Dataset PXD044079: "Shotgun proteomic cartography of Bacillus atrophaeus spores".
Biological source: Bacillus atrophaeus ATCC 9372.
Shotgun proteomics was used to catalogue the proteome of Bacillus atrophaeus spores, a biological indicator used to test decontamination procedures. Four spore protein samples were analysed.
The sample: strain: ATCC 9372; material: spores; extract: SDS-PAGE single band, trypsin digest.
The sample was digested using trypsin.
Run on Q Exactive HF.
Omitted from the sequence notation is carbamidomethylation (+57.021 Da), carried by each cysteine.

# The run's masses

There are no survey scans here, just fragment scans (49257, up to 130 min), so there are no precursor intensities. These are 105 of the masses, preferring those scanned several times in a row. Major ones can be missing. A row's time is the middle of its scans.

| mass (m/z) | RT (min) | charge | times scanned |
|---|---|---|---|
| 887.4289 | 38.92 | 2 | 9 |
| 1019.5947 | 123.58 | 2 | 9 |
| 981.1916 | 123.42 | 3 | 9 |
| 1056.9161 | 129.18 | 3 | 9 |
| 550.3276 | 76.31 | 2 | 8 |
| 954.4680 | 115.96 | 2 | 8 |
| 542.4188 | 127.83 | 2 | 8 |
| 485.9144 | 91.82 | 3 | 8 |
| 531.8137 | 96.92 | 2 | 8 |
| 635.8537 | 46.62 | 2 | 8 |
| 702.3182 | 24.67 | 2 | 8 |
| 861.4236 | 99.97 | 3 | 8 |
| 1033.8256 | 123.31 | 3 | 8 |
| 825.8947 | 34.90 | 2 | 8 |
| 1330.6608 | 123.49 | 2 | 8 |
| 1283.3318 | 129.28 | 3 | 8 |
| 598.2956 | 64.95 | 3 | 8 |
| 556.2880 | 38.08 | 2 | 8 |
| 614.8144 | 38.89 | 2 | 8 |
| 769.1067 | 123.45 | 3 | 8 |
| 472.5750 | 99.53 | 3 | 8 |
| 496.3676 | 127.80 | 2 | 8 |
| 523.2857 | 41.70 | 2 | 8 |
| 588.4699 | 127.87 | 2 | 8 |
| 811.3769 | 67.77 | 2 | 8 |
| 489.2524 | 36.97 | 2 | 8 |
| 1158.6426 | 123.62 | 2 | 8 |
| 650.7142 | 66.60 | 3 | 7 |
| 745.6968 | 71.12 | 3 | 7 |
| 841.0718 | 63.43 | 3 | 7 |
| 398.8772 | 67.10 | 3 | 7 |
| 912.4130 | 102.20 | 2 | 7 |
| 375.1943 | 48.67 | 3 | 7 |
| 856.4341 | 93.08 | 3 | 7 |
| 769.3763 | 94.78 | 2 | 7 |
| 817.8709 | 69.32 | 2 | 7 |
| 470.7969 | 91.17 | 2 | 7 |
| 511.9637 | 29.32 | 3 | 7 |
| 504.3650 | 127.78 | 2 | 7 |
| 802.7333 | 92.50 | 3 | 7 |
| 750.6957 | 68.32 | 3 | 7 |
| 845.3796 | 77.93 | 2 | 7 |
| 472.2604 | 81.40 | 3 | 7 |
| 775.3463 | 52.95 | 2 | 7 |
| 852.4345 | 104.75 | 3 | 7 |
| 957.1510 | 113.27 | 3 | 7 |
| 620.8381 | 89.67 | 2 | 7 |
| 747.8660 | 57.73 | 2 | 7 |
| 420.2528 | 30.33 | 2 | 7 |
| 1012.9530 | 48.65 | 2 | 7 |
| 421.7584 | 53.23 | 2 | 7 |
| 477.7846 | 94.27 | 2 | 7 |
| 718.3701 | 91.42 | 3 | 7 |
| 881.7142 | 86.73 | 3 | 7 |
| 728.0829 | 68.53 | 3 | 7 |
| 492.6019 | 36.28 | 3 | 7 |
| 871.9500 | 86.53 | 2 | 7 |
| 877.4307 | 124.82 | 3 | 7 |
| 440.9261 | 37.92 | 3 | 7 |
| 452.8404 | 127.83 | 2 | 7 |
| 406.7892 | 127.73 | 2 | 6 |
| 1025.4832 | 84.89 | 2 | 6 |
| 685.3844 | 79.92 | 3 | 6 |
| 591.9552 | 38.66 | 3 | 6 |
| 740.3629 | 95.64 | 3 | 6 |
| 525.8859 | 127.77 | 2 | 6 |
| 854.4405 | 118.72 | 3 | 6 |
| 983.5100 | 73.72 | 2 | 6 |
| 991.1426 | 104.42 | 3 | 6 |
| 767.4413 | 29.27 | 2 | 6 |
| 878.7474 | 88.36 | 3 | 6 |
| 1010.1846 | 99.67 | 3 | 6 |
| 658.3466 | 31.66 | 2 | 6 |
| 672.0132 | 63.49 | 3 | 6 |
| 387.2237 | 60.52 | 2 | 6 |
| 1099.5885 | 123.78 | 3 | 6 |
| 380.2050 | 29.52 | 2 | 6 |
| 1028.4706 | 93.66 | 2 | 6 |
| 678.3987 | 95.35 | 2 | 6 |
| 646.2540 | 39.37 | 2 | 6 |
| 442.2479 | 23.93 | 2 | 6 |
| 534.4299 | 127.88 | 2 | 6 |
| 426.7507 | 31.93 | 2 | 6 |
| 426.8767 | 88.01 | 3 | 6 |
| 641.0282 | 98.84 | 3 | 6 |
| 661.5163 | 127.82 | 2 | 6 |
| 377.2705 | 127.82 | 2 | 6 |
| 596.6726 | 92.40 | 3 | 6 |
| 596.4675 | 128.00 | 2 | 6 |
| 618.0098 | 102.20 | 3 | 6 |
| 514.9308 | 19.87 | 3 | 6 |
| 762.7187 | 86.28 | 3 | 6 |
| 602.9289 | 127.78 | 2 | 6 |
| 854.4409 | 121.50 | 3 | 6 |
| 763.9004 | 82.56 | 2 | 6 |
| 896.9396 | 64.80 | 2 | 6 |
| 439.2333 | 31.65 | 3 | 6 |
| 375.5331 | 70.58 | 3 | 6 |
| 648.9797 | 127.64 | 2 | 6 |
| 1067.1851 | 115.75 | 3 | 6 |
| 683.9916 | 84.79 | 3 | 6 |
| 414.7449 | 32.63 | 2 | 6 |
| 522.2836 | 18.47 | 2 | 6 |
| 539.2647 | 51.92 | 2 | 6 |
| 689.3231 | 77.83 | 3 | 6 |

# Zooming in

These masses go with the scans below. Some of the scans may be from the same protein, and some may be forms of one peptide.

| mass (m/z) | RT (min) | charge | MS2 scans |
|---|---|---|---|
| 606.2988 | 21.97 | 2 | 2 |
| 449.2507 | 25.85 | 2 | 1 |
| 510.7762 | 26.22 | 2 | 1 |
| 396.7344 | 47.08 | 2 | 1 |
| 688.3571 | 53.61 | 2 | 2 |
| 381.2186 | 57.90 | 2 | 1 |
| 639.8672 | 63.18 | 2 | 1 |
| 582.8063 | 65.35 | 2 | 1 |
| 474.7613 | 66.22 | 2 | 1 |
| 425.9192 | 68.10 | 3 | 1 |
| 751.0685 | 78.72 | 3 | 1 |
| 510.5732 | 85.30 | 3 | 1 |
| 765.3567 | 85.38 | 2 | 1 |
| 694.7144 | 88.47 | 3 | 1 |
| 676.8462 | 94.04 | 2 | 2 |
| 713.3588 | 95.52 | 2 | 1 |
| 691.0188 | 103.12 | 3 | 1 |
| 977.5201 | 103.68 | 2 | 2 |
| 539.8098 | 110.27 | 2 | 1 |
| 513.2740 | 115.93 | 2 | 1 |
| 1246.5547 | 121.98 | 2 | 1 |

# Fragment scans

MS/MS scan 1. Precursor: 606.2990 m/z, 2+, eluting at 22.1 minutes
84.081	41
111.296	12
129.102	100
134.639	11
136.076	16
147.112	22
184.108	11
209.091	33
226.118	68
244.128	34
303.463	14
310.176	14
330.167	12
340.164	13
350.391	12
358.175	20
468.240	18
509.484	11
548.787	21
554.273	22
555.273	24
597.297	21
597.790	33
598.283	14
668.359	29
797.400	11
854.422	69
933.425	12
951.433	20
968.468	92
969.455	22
Ranking:
#1 DKNGEISGTYK	near certain
From: Na+ exporter (ABC permease) (BATR1942_02575, A0ABM5LUD2)
Peak assignments: K-NH3 immonium 84.081, y1-H2O 129.102, Y immonium 136.076, y1 147.112, b2-H2O 226.118, b2 244.128, y2 310.176, internal-EIS 330.167, b3-H2O 340.164, b3 358.175, y4 468.240, y10++ 548.787, y5 555.273, precursor-H2O++ 597.297, precursor-NH3++ 597.790, y6 668.359, y7 797.400, y8 854.422, y9-NH3 951.433, y9 968.468

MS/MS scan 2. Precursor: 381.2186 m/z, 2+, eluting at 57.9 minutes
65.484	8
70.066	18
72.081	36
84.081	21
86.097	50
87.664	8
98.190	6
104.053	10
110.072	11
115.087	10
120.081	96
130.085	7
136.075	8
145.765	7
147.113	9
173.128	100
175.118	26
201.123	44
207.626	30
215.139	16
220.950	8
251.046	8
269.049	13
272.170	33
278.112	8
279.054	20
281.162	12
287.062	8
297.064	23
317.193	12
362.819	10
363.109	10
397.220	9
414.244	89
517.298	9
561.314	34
Ranking:
#1 SLFPAAR	very likely
From: DNA 3'-5' helicase IV (BATR1942_14680, A0ABN3ZG60)
Peak assignments: P immonium 70.066, L/I immonium 86.097, F immonium 120.081, a2 173.128, y1 175.118, b2 201.123, y4++ 207.626, y5++ 281.162, y3 317.193, y4-NH3 397.220, y4 414.244, y5 561.314

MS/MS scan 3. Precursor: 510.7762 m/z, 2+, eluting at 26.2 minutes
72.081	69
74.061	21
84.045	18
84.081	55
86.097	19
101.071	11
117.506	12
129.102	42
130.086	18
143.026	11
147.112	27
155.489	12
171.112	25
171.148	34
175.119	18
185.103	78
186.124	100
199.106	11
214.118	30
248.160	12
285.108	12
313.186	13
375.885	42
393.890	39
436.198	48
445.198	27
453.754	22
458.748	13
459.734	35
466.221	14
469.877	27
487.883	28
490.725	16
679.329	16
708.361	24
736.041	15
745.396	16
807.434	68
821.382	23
Ranking:
#1 NVVFREEK	near certain
From: DNA 3'-5' helicase IV (BATR1942_14680, A0ABN3ZG60)
Peak assignments: V immonium 72.081, E-H2O immonium 84.045, K-NH3 immonium 84.081, y1-H2O 129.102, y1-NH3 130.086, y1 147.112, a2 186.124, b2 214.118, b3 313.186, y7++ 453.754, y5 708.361, b6 745.396, y6 807.434

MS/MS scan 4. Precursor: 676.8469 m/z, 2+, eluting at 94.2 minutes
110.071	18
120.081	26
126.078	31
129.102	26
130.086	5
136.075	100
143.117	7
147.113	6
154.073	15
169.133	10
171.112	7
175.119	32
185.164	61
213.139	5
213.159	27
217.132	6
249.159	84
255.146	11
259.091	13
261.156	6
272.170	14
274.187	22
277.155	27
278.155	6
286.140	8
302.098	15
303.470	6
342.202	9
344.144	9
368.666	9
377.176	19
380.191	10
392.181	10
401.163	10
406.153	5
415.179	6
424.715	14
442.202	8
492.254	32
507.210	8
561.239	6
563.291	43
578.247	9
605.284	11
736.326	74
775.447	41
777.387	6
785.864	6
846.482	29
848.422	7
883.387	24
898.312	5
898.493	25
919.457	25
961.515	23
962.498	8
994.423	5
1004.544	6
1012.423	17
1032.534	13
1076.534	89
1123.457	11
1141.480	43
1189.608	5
Ranking:
#1 YLDDAVLAGYPR	near certain
From: Endonuclease MutS2 (mutS2, A0ABM5LZK9)
Peak assignments: Y immonium 136.075, internal-AV-CO 143.117, internal-AV 171.112, y1 175.119, a2 249.159, y2-NH3 255.146, y2 272.170, b2 277.155, internal-DAV 286.140, internal-DDA 302.098, internal-LDD 344.144, b3 392.181, internal-DDAV 401.163, internal-LDDA 415.179, y4 492.254, b4 507.210, y5 563.291, b5 578.247, y7 775.447, y8 846.482, y9 961.515, y10 1076.534, y11 1189.608
Probable co-eluting peptide: VIEEFPFDSDR (2+), giving b2 213.159, b3 342.202, y3 377.176, y6 736.326, y7 883.387, y9 1141.480

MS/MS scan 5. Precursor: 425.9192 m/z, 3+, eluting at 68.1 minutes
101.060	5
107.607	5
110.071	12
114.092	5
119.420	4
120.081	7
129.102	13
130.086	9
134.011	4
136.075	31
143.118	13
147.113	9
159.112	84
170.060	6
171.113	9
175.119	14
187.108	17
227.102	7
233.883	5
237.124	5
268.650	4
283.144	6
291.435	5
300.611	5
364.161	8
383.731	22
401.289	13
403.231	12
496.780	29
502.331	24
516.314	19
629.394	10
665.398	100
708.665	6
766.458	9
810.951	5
Ranking:
#1 LGLPEHIIGQAK	near certain
From: Endonuclease MutS2 (mutS2, A0ABM5LZK9)
Peak assignments: H immonium 110.071, y1-H2O 129.102, y1-NH3 130.086, a2 143.118, y1 147.113, b2 171.113, internal-PEH 364.161, y7++ 383.731, y4 403.231, y9++ 496.780, y5 516.314, y6 629.394, y7 766.458

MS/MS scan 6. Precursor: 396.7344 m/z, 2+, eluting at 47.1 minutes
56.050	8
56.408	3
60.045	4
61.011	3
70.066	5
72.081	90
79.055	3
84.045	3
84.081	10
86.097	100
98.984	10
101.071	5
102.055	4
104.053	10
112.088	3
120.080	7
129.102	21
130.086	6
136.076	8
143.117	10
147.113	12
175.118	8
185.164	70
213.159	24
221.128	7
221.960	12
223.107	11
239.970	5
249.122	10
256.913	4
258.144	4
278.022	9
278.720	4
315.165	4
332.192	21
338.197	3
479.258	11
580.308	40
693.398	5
Ranking:
#1 VLTFGQK	near certain
From: Endonuclease MutS2 (mutS2, A0ABM5LZK9)
Peak assignments: V immonium 72.081, Q-NH3 immonium 84.045, K-NH3 immonium 84.081, L/I immonium 86.097, Q immonium 101.071, F immonium 120.080, y1-H2O 129.102, y1-NH3 130.086, y1 147.113, a2 185.164, b2 213.159, internal-TF-CO 221.128, internal-TF 249.122, y2-NH3 258.144, y3-NH3 315.165, y3 332.192, y6-H2O++ 338.197, y4 479.258, y5 580.308, y6 693.398

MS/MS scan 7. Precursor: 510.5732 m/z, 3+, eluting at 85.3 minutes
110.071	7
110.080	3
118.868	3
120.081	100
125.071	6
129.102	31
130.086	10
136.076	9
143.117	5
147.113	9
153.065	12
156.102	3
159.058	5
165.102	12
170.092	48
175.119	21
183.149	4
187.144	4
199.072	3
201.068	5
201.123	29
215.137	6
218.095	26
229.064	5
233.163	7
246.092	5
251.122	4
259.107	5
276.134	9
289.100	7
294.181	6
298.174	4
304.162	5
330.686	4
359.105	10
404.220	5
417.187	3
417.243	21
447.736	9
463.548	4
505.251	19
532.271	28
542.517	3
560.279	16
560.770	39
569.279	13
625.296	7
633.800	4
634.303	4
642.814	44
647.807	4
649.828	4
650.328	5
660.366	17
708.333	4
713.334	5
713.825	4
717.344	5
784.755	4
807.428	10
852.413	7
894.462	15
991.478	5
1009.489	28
Ranking:
#1 NMFQDSFKDIER	near certain
From: Terpene family molecule synthase (BATR1942_08880, A0ABM5LY68)
Peak assignments: F immonium 120.081, y1 175.119, a2 218.095, b2-NH3 229.064, b2 246.092, internal-FQ 276.134, y2 304.162, y5++ 330.686, y6++ 404.220, y3 417.243, y7++ 447.736, y8++ 505.251, y4 532.271, y9-H2O++ 560.279, y9-NH3++ 560.770, y9++ 569.279, y10-H2O++ 633.800, y10-NH3++ 634.303, y10++ 642.814, y5 660.366, y11++ 708.333, y6 807.428, y7 894.462, y8-H2O 991.478, y8 1009.489

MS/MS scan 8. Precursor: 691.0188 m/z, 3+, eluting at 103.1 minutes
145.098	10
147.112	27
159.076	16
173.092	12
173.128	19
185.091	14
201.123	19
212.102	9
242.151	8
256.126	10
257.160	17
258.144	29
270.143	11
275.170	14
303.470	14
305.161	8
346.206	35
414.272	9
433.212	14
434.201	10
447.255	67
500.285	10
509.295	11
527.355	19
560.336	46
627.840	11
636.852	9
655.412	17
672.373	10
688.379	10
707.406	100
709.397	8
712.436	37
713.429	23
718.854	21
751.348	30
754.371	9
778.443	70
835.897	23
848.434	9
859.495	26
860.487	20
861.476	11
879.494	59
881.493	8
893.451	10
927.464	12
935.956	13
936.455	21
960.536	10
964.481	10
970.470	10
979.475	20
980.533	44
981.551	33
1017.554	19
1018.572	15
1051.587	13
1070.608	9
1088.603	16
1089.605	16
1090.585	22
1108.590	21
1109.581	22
Ranking:
#1 ISSLYAPVSVDNVALQTGAK + a calcium ion in place of two protons (+37.947 Da) (site open)	toss-up
From: Na+ exporter (ABC permease) (BATR1942_02575, A0ABM5LUD2), if the peptide is right
Peak assignments: y1 147.112, a2 173.128, b2 201.123, y3-H2O 257.160, y3-NH3 258.144, b3-H2O 270.143, y3 275.170, y14++ 718.854, y15++ 754.371, y16++ 835.897, y18++ 935.956, y18++ M+1 936.455, y19-H2O++ 970.470, y19++ 979.475, b10 1017.554

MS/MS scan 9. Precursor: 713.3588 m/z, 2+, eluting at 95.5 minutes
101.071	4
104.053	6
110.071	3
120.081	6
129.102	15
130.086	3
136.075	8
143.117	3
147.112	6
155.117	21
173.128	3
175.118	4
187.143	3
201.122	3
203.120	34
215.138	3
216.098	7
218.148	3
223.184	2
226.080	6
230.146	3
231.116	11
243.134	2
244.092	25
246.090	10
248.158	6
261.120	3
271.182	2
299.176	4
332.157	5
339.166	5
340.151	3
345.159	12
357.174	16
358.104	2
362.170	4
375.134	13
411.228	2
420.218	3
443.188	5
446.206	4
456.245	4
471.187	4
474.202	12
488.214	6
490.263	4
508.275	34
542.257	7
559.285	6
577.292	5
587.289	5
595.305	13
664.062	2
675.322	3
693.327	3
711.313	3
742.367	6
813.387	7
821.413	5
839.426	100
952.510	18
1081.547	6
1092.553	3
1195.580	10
Ranking:
#1 VMNELPFSPYTK	near certain
From: Terpene family molecule synthase (BATR1942_08880, A0ABM5LY68)
Peak assignments: M immonium 104.053, F immonium 120.081, y1-H2O 129.102, y1-NH3 130.086, Y immonium 136.075, y1 147.112, a2 203.120, internal-EL-CO 215.138, internal-NE-CO 216.098, internal-NE-H2O 226.080, y2-H2O 230.146, b2 231.116, internal-EL 243.134, internal-NE 244.092, internal-MN 246.090, y2 248.158, internal-PY 261.120, internal-PFS 332.157, internal-NEL-H2O 339.166, b3 345.159, internal-NEL 357.174, internal-PYT 362.170, internal-MNE 375.134, y3 411.228, y7++ 420.218, a4 446.206, b4 474.202, internal-MNEL 488.214, y4-H2O 490.263, y4 508.275, a5 559.285, y5-H2O 577.292, b5 587.289, y5 595.305, y6 742.367, b7-H2O 813.387, y7-H2O 821.413, y7 839.426, y8 952.510, y9 1081.547, y10 1195.580

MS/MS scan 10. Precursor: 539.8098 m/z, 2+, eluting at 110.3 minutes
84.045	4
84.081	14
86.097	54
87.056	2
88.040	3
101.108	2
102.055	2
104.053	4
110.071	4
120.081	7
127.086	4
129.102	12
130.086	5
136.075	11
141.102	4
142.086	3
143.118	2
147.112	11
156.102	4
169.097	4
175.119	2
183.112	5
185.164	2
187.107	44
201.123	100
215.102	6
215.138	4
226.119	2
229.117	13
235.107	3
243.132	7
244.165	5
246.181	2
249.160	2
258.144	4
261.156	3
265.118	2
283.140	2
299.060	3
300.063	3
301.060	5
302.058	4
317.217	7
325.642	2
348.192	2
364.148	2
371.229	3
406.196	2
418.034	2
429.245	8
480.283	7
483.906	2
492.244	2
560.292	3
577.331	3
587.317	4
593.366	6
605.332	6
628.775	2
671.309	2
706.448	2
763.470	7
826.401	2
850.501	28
Ranking:
#1 DISGLLYAVK	near certain
From: Endonuclease MutS2 (mutS2, A0ABM5LZK9)
Peak assignments: K-NH3 immonium 84.081, L/I immonium 86.097, a1 88.040, K immonium 101.108, y1-H2O 129.102, y1-NH3 130.086, Y immonium 136.075, y1 147.112, a2 201.123, b2 229.117, internal-YA 235.107, y2 246.181, internal-ISG 258.144, y3 317.217, internal-LYA 348.192, internal-ISGL 371.229, y4 480.283, y5 593.366, y6 706.448, y7 763.470, y8 850.501

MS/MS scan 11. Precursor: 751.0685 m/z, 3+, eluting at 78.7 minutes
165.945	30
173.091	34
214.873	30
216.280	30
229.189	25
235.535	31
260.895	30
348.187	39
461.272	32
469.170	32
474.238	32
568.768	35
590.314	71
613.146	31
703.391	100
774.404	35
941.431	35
Ranking:
#1 EAETLHKELQQQIIELNSK	toss-up
From: Endonuclease MutS2 (mutS2, A0ABM5LZK9), if the peptide is right
Peak assignments: a2 173.091, y3 348.187, y4 461.272, y5 590.314, y6 703.391

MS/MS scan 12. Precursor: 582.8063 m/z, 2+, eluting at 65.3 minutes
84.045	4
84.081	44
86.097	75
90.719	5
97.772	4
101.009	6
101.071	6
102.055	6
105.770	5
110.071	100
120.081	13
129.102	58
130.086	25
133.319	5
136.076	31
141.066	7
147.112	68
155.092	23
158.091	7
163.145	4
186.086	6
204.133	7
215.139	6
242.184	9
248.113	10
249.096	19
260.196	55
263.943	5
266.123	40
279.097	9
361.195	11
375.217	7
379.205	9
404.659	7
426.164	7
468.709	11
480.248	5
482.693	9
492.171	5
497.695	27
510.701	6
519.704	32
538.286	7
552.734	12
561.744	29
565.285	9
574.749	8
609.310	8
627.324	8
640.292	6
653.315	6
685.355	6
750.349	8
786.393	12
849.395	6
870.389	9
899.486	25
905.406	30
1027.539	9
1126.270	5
Ranking:
#1 HQLTFYDIK	near certain
From: Terpene family molecule synthase (BATR1942_08880, A0ABM5LY68)
Peak assignments: Q-NH3 immonium 84.045, K-NH3 immonium 84.081, L/I immonium 86.097, Q immonium 101.071, H immonium 110.071, F immonium 120.081, y1-H2O 129.102, y1-NH3 130.086, Y immonium 136.076, y1 147.112, internal-LT 215.139, y2-H2O 242.184, b2-H2O 248.113, b2-NH3 249.096, y2 260.196, b2 266.123, internal-YD 279.097, b3-H2O 361.195, y3 375.217, b3 379.205, internal-FYD 426.164, b4 480.248, y4 538.286, b5-H2O 609.310, b5 627.324, y5 685.355, y6 786.393, y7 899.486, b7 905.406, y8 1027.539

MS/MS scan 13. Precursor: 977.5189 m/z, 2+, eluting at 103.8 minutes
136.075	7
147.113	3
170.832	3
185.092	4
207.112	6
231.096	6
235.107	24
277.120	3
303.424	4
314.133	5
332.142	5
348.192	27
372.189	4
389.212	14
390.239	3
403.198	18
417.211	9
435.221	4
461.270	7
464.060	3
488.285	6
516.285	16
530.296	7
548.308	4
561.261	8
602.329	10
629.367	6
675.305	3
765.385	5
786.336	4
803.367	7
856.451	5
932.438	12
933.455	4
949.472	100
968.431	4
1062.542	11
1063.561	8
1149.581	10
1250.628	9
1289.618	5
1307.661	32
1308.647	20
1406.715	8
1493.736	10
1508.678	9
Ranking:
#1 AYILSVGTSIPSYNVNQK	near certain
From: Terpene family molecule synthase (BATR1942_08880, A0ABM5LY68)
Peak assignments: Y immonium 136.075, y1 147.113, internal-PS 185.092, a2 207.112, b2 235.107, b3 348.192, y3-NH3 372.189, y3 389.212, internal-YIL 390.239, b4 461.270, y4 488.285, b5-H2O 530.296, b5 548.308, internal-PSYNV 561.261, y5 602.329, b6-H2O 629.367, internal-PSYNVN 675.305, y6 765.385, y8-NH3 932.438, y8 949.472, y9 1062.542, y10 1149.581, y11 1250.628, y12 1307.661, y13 1406.715, y14 1493.736

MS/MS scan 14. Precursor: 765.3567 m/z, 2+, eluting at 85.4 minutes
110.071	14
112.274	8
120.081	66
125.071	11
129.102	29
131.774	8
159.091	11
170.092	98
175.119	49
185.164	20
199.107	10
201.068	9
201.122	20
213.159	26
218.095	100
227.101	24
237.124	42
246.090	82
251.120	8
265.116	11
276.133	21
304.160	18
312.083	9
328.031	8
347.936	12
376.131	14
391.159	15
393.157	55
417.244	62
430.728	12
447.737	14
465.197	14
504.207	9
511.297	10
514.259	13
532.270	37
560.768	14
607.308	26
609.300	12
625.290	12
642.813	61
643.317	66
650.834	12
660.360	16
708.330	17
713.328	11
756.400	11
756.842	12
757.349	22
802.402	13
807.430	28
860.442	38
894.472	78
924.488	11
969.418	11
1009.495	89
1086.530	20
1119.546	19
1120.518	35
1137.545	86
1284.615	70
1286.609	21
Same neutral mass as scan 7, in a different charge state and at about the same time. Recurring here: scan 7's y4, y5, y6, y7, y7++, y8, y10++ and y11++.
Ranking:
#1 NMFQDSFKDIER	near certain
From: Terpene family molecule synthase (BATR1942_08880, A0ABM5LY68)
Peak assignments: F immonium 120.081, y1 175.119, a2 218.095, b2 246.090, internal-FQ 276.133, y2 304.160, b3-NH3 376.131, internal-FQD 391.159, b3 393.157, y3 417.244, y7++ 447.737, y4-H2O 514.259, y4 532.270, y9-NH3++ 560.768, y10++ 642.813, y10++ M+1 643.317, y5 660.360, y11++ 708.330, precursor-NH3++ 756.842, precursor-NH3++ M+1 757.349, y6 807.430, y7 894.472, y8 1009.495, y9-H2O 1119.546, y9-NH3 1120.518, y9 1137.545, y10 1284.615

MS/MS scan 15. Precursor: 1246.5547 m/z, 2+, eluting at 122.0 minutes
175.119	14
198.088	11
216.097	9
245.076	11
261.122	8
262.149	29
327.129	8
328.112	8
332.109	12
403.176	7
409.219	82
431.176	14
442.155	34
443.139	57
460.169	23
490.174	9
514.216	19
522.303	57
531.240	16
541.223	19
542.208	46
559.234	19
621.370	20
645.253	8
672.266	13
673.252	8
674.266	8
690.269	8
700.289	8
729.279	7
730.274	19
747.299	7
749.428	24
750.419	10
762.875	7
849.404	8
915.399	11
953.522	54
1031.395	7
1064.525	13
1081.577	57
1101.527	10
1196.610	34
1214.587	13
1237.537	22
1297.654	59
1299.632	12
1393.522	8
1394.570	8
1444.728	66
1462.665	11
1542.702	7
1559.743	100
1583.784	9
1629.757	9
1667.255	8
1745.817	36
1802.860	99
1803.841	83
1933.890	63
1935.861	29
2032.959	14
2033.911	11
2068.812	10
Ranking:
#1 QSEDVMGWDFTDQGFQVIFSR	very likely
From: Terpene family molecule synthase (BATR1942_08880, A0ABM5LY68)
Peak assignments: y1 175.119, b2-H2O 198.088, b2 216.097, internal-ED 245.076, y2 262.149, b3-H2O 327.129, b3-NH3 328.112, internal-SED 332.109, y3 409.219, internal-SEDV 431.176, b4-H2O 442.155, b4-NH3 443.139, b4 460.169, internal-MGWD 490.174, y4 522.303, a5 531.240, b5-H2O 541.223, b5-NH3 542.208, b5 559.234, y5 621.370, b6-H2O 672.266, b6-NH3 673.252, b6 690.269, b7-H2O 729.279, b7-NH3 730.274, b7 747.299, y6 749.428, y8 953.522, y9 1081.577, y10 1196.610, y11 1297.654, b12-H2O 1393.522, y12 1444.728, y13-NH3 1542.702, y13 1559.743, y14 1745.817, y15 1802.860, y16 1933.890, y17 2032.959

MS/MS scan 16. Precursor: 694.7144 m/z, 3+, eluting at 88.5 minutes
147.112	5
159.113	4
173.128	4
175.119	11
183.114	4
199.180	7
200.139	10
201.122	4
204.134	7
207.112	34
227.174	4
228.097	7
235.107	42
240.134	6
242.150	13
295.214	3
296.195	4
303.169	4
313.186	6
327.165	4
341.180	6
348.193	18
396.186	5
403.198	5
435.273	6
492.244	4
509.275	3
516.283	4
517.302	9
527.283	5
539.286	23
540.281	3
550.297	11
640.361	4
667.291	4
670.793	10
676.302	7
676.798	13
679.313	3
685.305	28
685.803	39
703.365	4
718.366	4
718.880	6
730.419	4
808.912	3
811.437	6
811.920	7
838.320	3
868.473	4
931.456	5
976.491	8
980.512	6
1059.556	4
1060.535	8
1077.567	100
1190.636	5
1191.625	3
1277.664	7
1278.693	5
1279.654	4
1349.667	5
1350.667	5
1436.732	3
Against scan 13, this peptide measures about 128.10 Da heavier. Recurring here: that scan's b2, b3 and y1. Shifted by that mass: that scan's y3 to 517.302 (y4 here), y5 to 730.419 (y6 here), y8 to 1077.567 (y9 here), y9 to 1190.636 (y10 here), y10 to 1277.664 (y11 here).
Ranking:
#1 AYILSVGTSIPSYNVNQKK	near certain
From: Terpene family molecule synthase (BATR1942_08880, A0ABM5LY68)
Peak assignments: y1 147.112, internal-LS-CO 173.128, internal-LS-H2O 183.114, internal-IL-CO 199.180, internal-LS 201.122, a2 207.112, internal-IL 227.174, b2 235.107, b3 348.193, y4 517.302, y9++ 539.286, y13++ 718.366, y6 730.419, y15++ 811.437, y8 980.512, y9-H2O 1059.556, y9-NH3 1060.535, y9 1077.567, y10 1190.636, y11 1277.664

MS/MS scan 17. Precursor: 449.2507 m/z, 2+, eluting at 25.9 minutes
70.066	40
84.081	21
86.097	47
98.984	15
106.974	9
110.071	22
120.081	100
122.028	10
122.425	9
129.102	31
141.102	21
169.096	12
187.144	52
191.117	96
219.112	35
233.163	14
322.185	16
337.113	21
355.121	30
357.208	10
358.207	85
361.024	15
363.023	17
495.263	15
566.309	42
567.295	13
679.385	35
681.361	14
Ranking:
#1 AFLAHPGGK	near certain
From: Terpene family molecule synthase (BATR1942_08880, A0ABM5LY68)
Peak assignments: P immonium 70.066, K-NH3 immonium 84.081, L/I immonium 86.097, H immonium 110.071, F immonium 120.081, y1-H2O 129.102, a2 191.117, b2 219.112, internal-LAH 322.185, y4 358.207, y5 495.263, y7 679.385

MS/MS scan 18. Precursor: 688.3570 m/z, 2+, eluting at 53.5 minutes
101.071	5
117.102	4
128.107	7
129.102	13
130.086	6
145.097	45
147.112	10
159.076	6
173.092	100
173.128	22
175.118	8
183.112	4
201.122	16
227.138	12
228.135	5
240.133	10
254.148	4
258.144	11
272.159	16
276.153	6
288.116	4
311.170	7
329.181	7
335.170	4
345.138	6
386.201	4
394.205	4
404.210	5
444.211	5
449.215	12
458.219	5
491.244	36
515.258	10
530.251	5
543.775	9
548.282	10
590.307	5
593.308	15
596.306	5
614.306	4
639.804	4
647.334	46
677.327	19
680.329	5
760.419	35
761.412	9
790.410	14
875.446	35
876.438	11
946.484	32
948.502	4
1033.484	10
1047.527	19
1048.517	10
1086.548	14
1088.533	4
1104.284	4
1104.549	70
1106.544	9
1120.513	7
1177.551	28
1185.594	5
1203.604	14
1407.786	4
Ranking:
#1 TAVGTADLGVSQEK	near certain
From: Na+ exporter (ABC permease) (BATR1942_02575, A0ABM5LUD2)
Peak assignments: Q immonium 101.071, y1-H2O 129.102, y1-NH3 130.086, a2 145.097, y1 147.112, internal-GT 159.076, b2 173.092, internal-AVG 228.135, b3-H2O 254.148, y2-H2O 258.144, b3 272.159, y2 276.153, internal-TAD 288.116, b4-H2O 311.170, b4 329.181, internal-SQE 345.138, y3-H2O 386.201, y3 404.210, internal-VSQE 444.211, y4 491.244, y10-H2O++ 515.258, y11-H2O++ 543.775, y5 590.307, y12-H2O++ 593.308, y6 647.334, y7 760.419, y8 875.446, y9 946.484, y10 1047.527, y11-H2O 1086.548, y11 1104.549, y12-H2O 1185.594, y12 1203.604
Probable co-eluting peptide: VTGSDQIEVNGMK (2+), giving b2 201.122, y4 449.215, y5 548.282, y6 677.327, y7 790.410, y11 1177.551

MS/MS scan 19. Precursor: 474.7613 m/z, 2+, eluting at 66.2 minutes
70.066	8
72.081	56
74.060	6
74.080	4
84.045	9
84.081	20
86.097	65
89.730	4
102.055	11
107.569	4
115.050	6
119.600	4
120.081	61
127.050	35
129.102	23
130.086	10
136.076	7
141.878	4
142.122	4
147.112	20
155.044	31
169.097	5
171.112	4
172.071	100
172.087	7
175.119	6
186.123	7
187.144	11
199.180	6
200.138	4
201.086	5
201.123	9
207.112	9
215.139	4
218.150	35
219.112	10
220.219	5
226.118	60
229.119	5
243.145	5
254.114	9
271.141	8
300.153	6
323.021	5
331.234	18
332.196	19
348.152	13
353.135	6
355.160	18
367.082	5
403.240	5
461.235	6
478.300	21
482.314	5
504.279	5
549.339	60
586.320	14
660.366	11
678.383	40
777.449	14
Ranking:
#1 GNVEAFLAK	near certain
From: Terpene family molecule synthase (BATR1942_08880, A0ABM5LY68)
Peak assignments: V immonium 72.081, E-H2O immonium 84.045, K-NH3 immonium 84.081, L/I immonium 86.097, E immonium 102.055, F immonium 120.081, y1-H2O 129.102, y1-NH3 130.086, y1 147.112, b2-NH3 155.044, b2 172.071, y2-H2O 200.138, internal-EA 201.086, y2-NH3 201.123, y2 218.150, internal-AF 219.112, internal-VE 229.119, a3 243.145, b3-NH3 254.114, b3 271.141, internal-VEA 300.153, y3 331.234, internal-AFL 332.196, internal-EAF 348.152, y4 478.300, y5 549.339, y6-H2O 660.366, y6 678.383, y7 777.449

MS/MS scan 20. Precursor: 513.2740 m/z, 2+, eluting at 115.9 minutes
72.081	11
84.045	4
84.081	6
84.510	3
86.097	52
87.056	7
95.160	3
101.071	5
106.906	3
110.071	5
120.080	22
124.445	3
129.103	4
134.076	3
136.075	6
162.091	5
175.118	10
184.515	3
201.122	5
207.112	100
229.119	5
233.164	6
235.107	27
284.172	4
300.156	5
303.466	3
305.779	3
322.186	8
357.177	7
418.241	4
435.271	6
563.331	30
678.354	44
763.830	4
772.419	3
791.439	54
Ranking:
#1 SFLDQLFR	near certain
From: ABC membrane transporter (ATP-binding protein) required for cytochrome bd function (BATR1942_17335, A0ABM5M2H7)
Peak assignments: Q-NH3 immonium 84.045, L/I immonium 86.097, Q immonium 101.071, F immonium 120.080, y1 175.118, internal-LD-CO 201.122, a2 207.112, internal-LD 229.119, b2 235.107, y2 322.186, internal-LDQ 357.177, y3-NH3 418.241, y3 435.271, y4 563.331, y5 678.354, y6 791.439

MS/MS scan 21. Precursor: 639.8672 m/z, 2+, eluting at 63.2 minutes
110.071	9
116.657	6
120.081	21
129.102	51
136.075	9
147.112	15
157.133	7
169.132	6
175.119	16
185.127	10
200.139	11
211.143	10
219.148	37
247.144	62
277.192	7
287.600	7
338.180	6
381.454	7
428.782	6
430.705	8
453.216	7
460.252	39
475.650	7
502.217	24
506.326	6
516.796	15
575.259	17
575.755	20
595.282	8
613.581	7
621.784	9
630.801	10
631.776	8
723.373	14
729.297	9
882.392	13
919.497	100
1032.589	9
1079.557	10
Ranking:
#1 FVIPVKQEYR	near certain
From: Endonuclease MutS2 (mutS2, A0ABM5LZK9)
Peak assignments: F immonium 120.081, Y immonium 136.075, y1 175.119, internal-IP 211.143, a2 219.148, b2 247.144, y2 338.180, y7++ 460.252, y8++ 516.796, y4 595.282, y5 723.373, y7 919.497, y8 1032.589

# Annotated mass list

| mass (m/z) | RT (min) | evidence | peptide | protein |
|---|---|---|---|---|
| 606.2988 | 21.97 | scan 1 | DKNGEISGTYK | Na+ exporter (ABC permease) (A0ABM5LUD2) |
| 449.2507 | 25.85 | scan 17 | AFLAHPGGK | Terpene family molecule synthase (A0ABM5LY68) |
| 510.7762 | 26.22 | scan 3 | NVVFREEK | DNA 3'-5' helicase IV (A0ABN3ZG60) |
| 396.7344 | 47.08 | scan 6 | VLTFGQK | mutS2 |
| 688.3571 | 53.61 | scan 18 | TAVGTADLGVSQEK | Na+ exporter (ABC permease) (A0ABM5LUD2) |
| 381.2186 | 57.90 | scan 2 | SLFPAAR | DNA 3'-5' helicase IV (A0ABN3ZG60) |
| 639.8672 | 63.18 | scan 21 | FVIPVKQEYR | mutS2 |
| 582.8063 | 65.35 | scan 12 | HQLTFYDIK | Terpene family molecule synthase (A0ABM5LY68) |
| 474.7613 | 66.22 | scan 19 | GNVEAFLAK | Terpene family molecule synthase (A0ABM5LY68) |
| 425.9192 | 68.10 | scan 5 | LGLPEHIIGQAK | mutS2 |
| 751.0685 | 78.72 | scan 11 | EAETLHKELQQQIIELNSK (uncertain) | mutS2, if the peptide is right |
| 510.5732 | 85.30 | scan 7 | NMFQDSFKDIER | Terpene family molecule synthase (A0ABM5LY68) |
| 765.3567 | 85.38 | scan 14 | NMFQDSFKDIER | Terpene family molecule synthase (A0ABM5LY68) |
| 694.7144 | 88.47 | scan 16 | AYILSVGTSIPSYNVNQKK | Terpene family molecule synthase (A0ABM5LY68) |
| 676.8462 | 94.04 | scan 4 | YLDDAVLAGYPR | mutS2 |
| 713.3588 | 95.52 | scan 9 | VMNELPFSPYTK | Terpene family molecule synthase (A0ABM5LY68) |
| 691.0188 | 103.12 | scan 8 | ISSLYAPVSVDNVALQTGAK plus a calcium ion in place of two protons (+37.947 Da), site not determined (only a guess) | Na+ exporter (ABC permease) (A0ABM5LUD2), if the peptide is right |
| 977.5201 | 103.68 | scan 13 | AYILSVGTSIPSYNVNQK | Terpene family molecule synthase (A0ABM5LY68) |
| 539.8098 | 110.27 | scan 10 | DISGLLYAVK | mutS2 |
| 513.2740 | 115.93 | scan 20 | SFLDQLFR | ABC membrane transporter (ATP-binding protein) required for cytochrome bd function (A0ABM5M2H7) |
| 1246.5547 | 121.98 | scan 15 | QSEDVMGWDFTDQGFQVIFSR | Terpene family molecule synthase (A0ABM5LY68) |

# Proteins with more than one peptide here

- Scans 1 and 18: 2 peptides of Na+ exporter (ABC permease) (BATR1942_02575, A0ABM5LUD2). These scans cover residues 111-121 and 143-156 of its 420 residues. Scan 8 may belong here too.
- Scans 2 and 3: 2 peptides of DNA 3'-5' helicase IV (BATR1942_14680, A0ABN3ZG60). These scans cover residues 361-368 and 561-567 of its 773 residues.
- Scans 4, 5, 6, 10 and 21: 5 peptides of Endonuclease MutS2 (mutS2, A0ABM5LZK9). These scans cover residues 91-100, 197-206, 498-509, 647-653 and 727-738 of its 785 residues. Scan 11 may belong here too.
- Scans 7, 9, 12, 13, 14, 15, 16, 17 and 19: 8 peptides of Terpene family molecule synthase (BATR1942_08880, A0ABM5LY68). These scans cover residues 2-20, 27-38, 124-135, 231-251 and 263-289 of its 365 residues.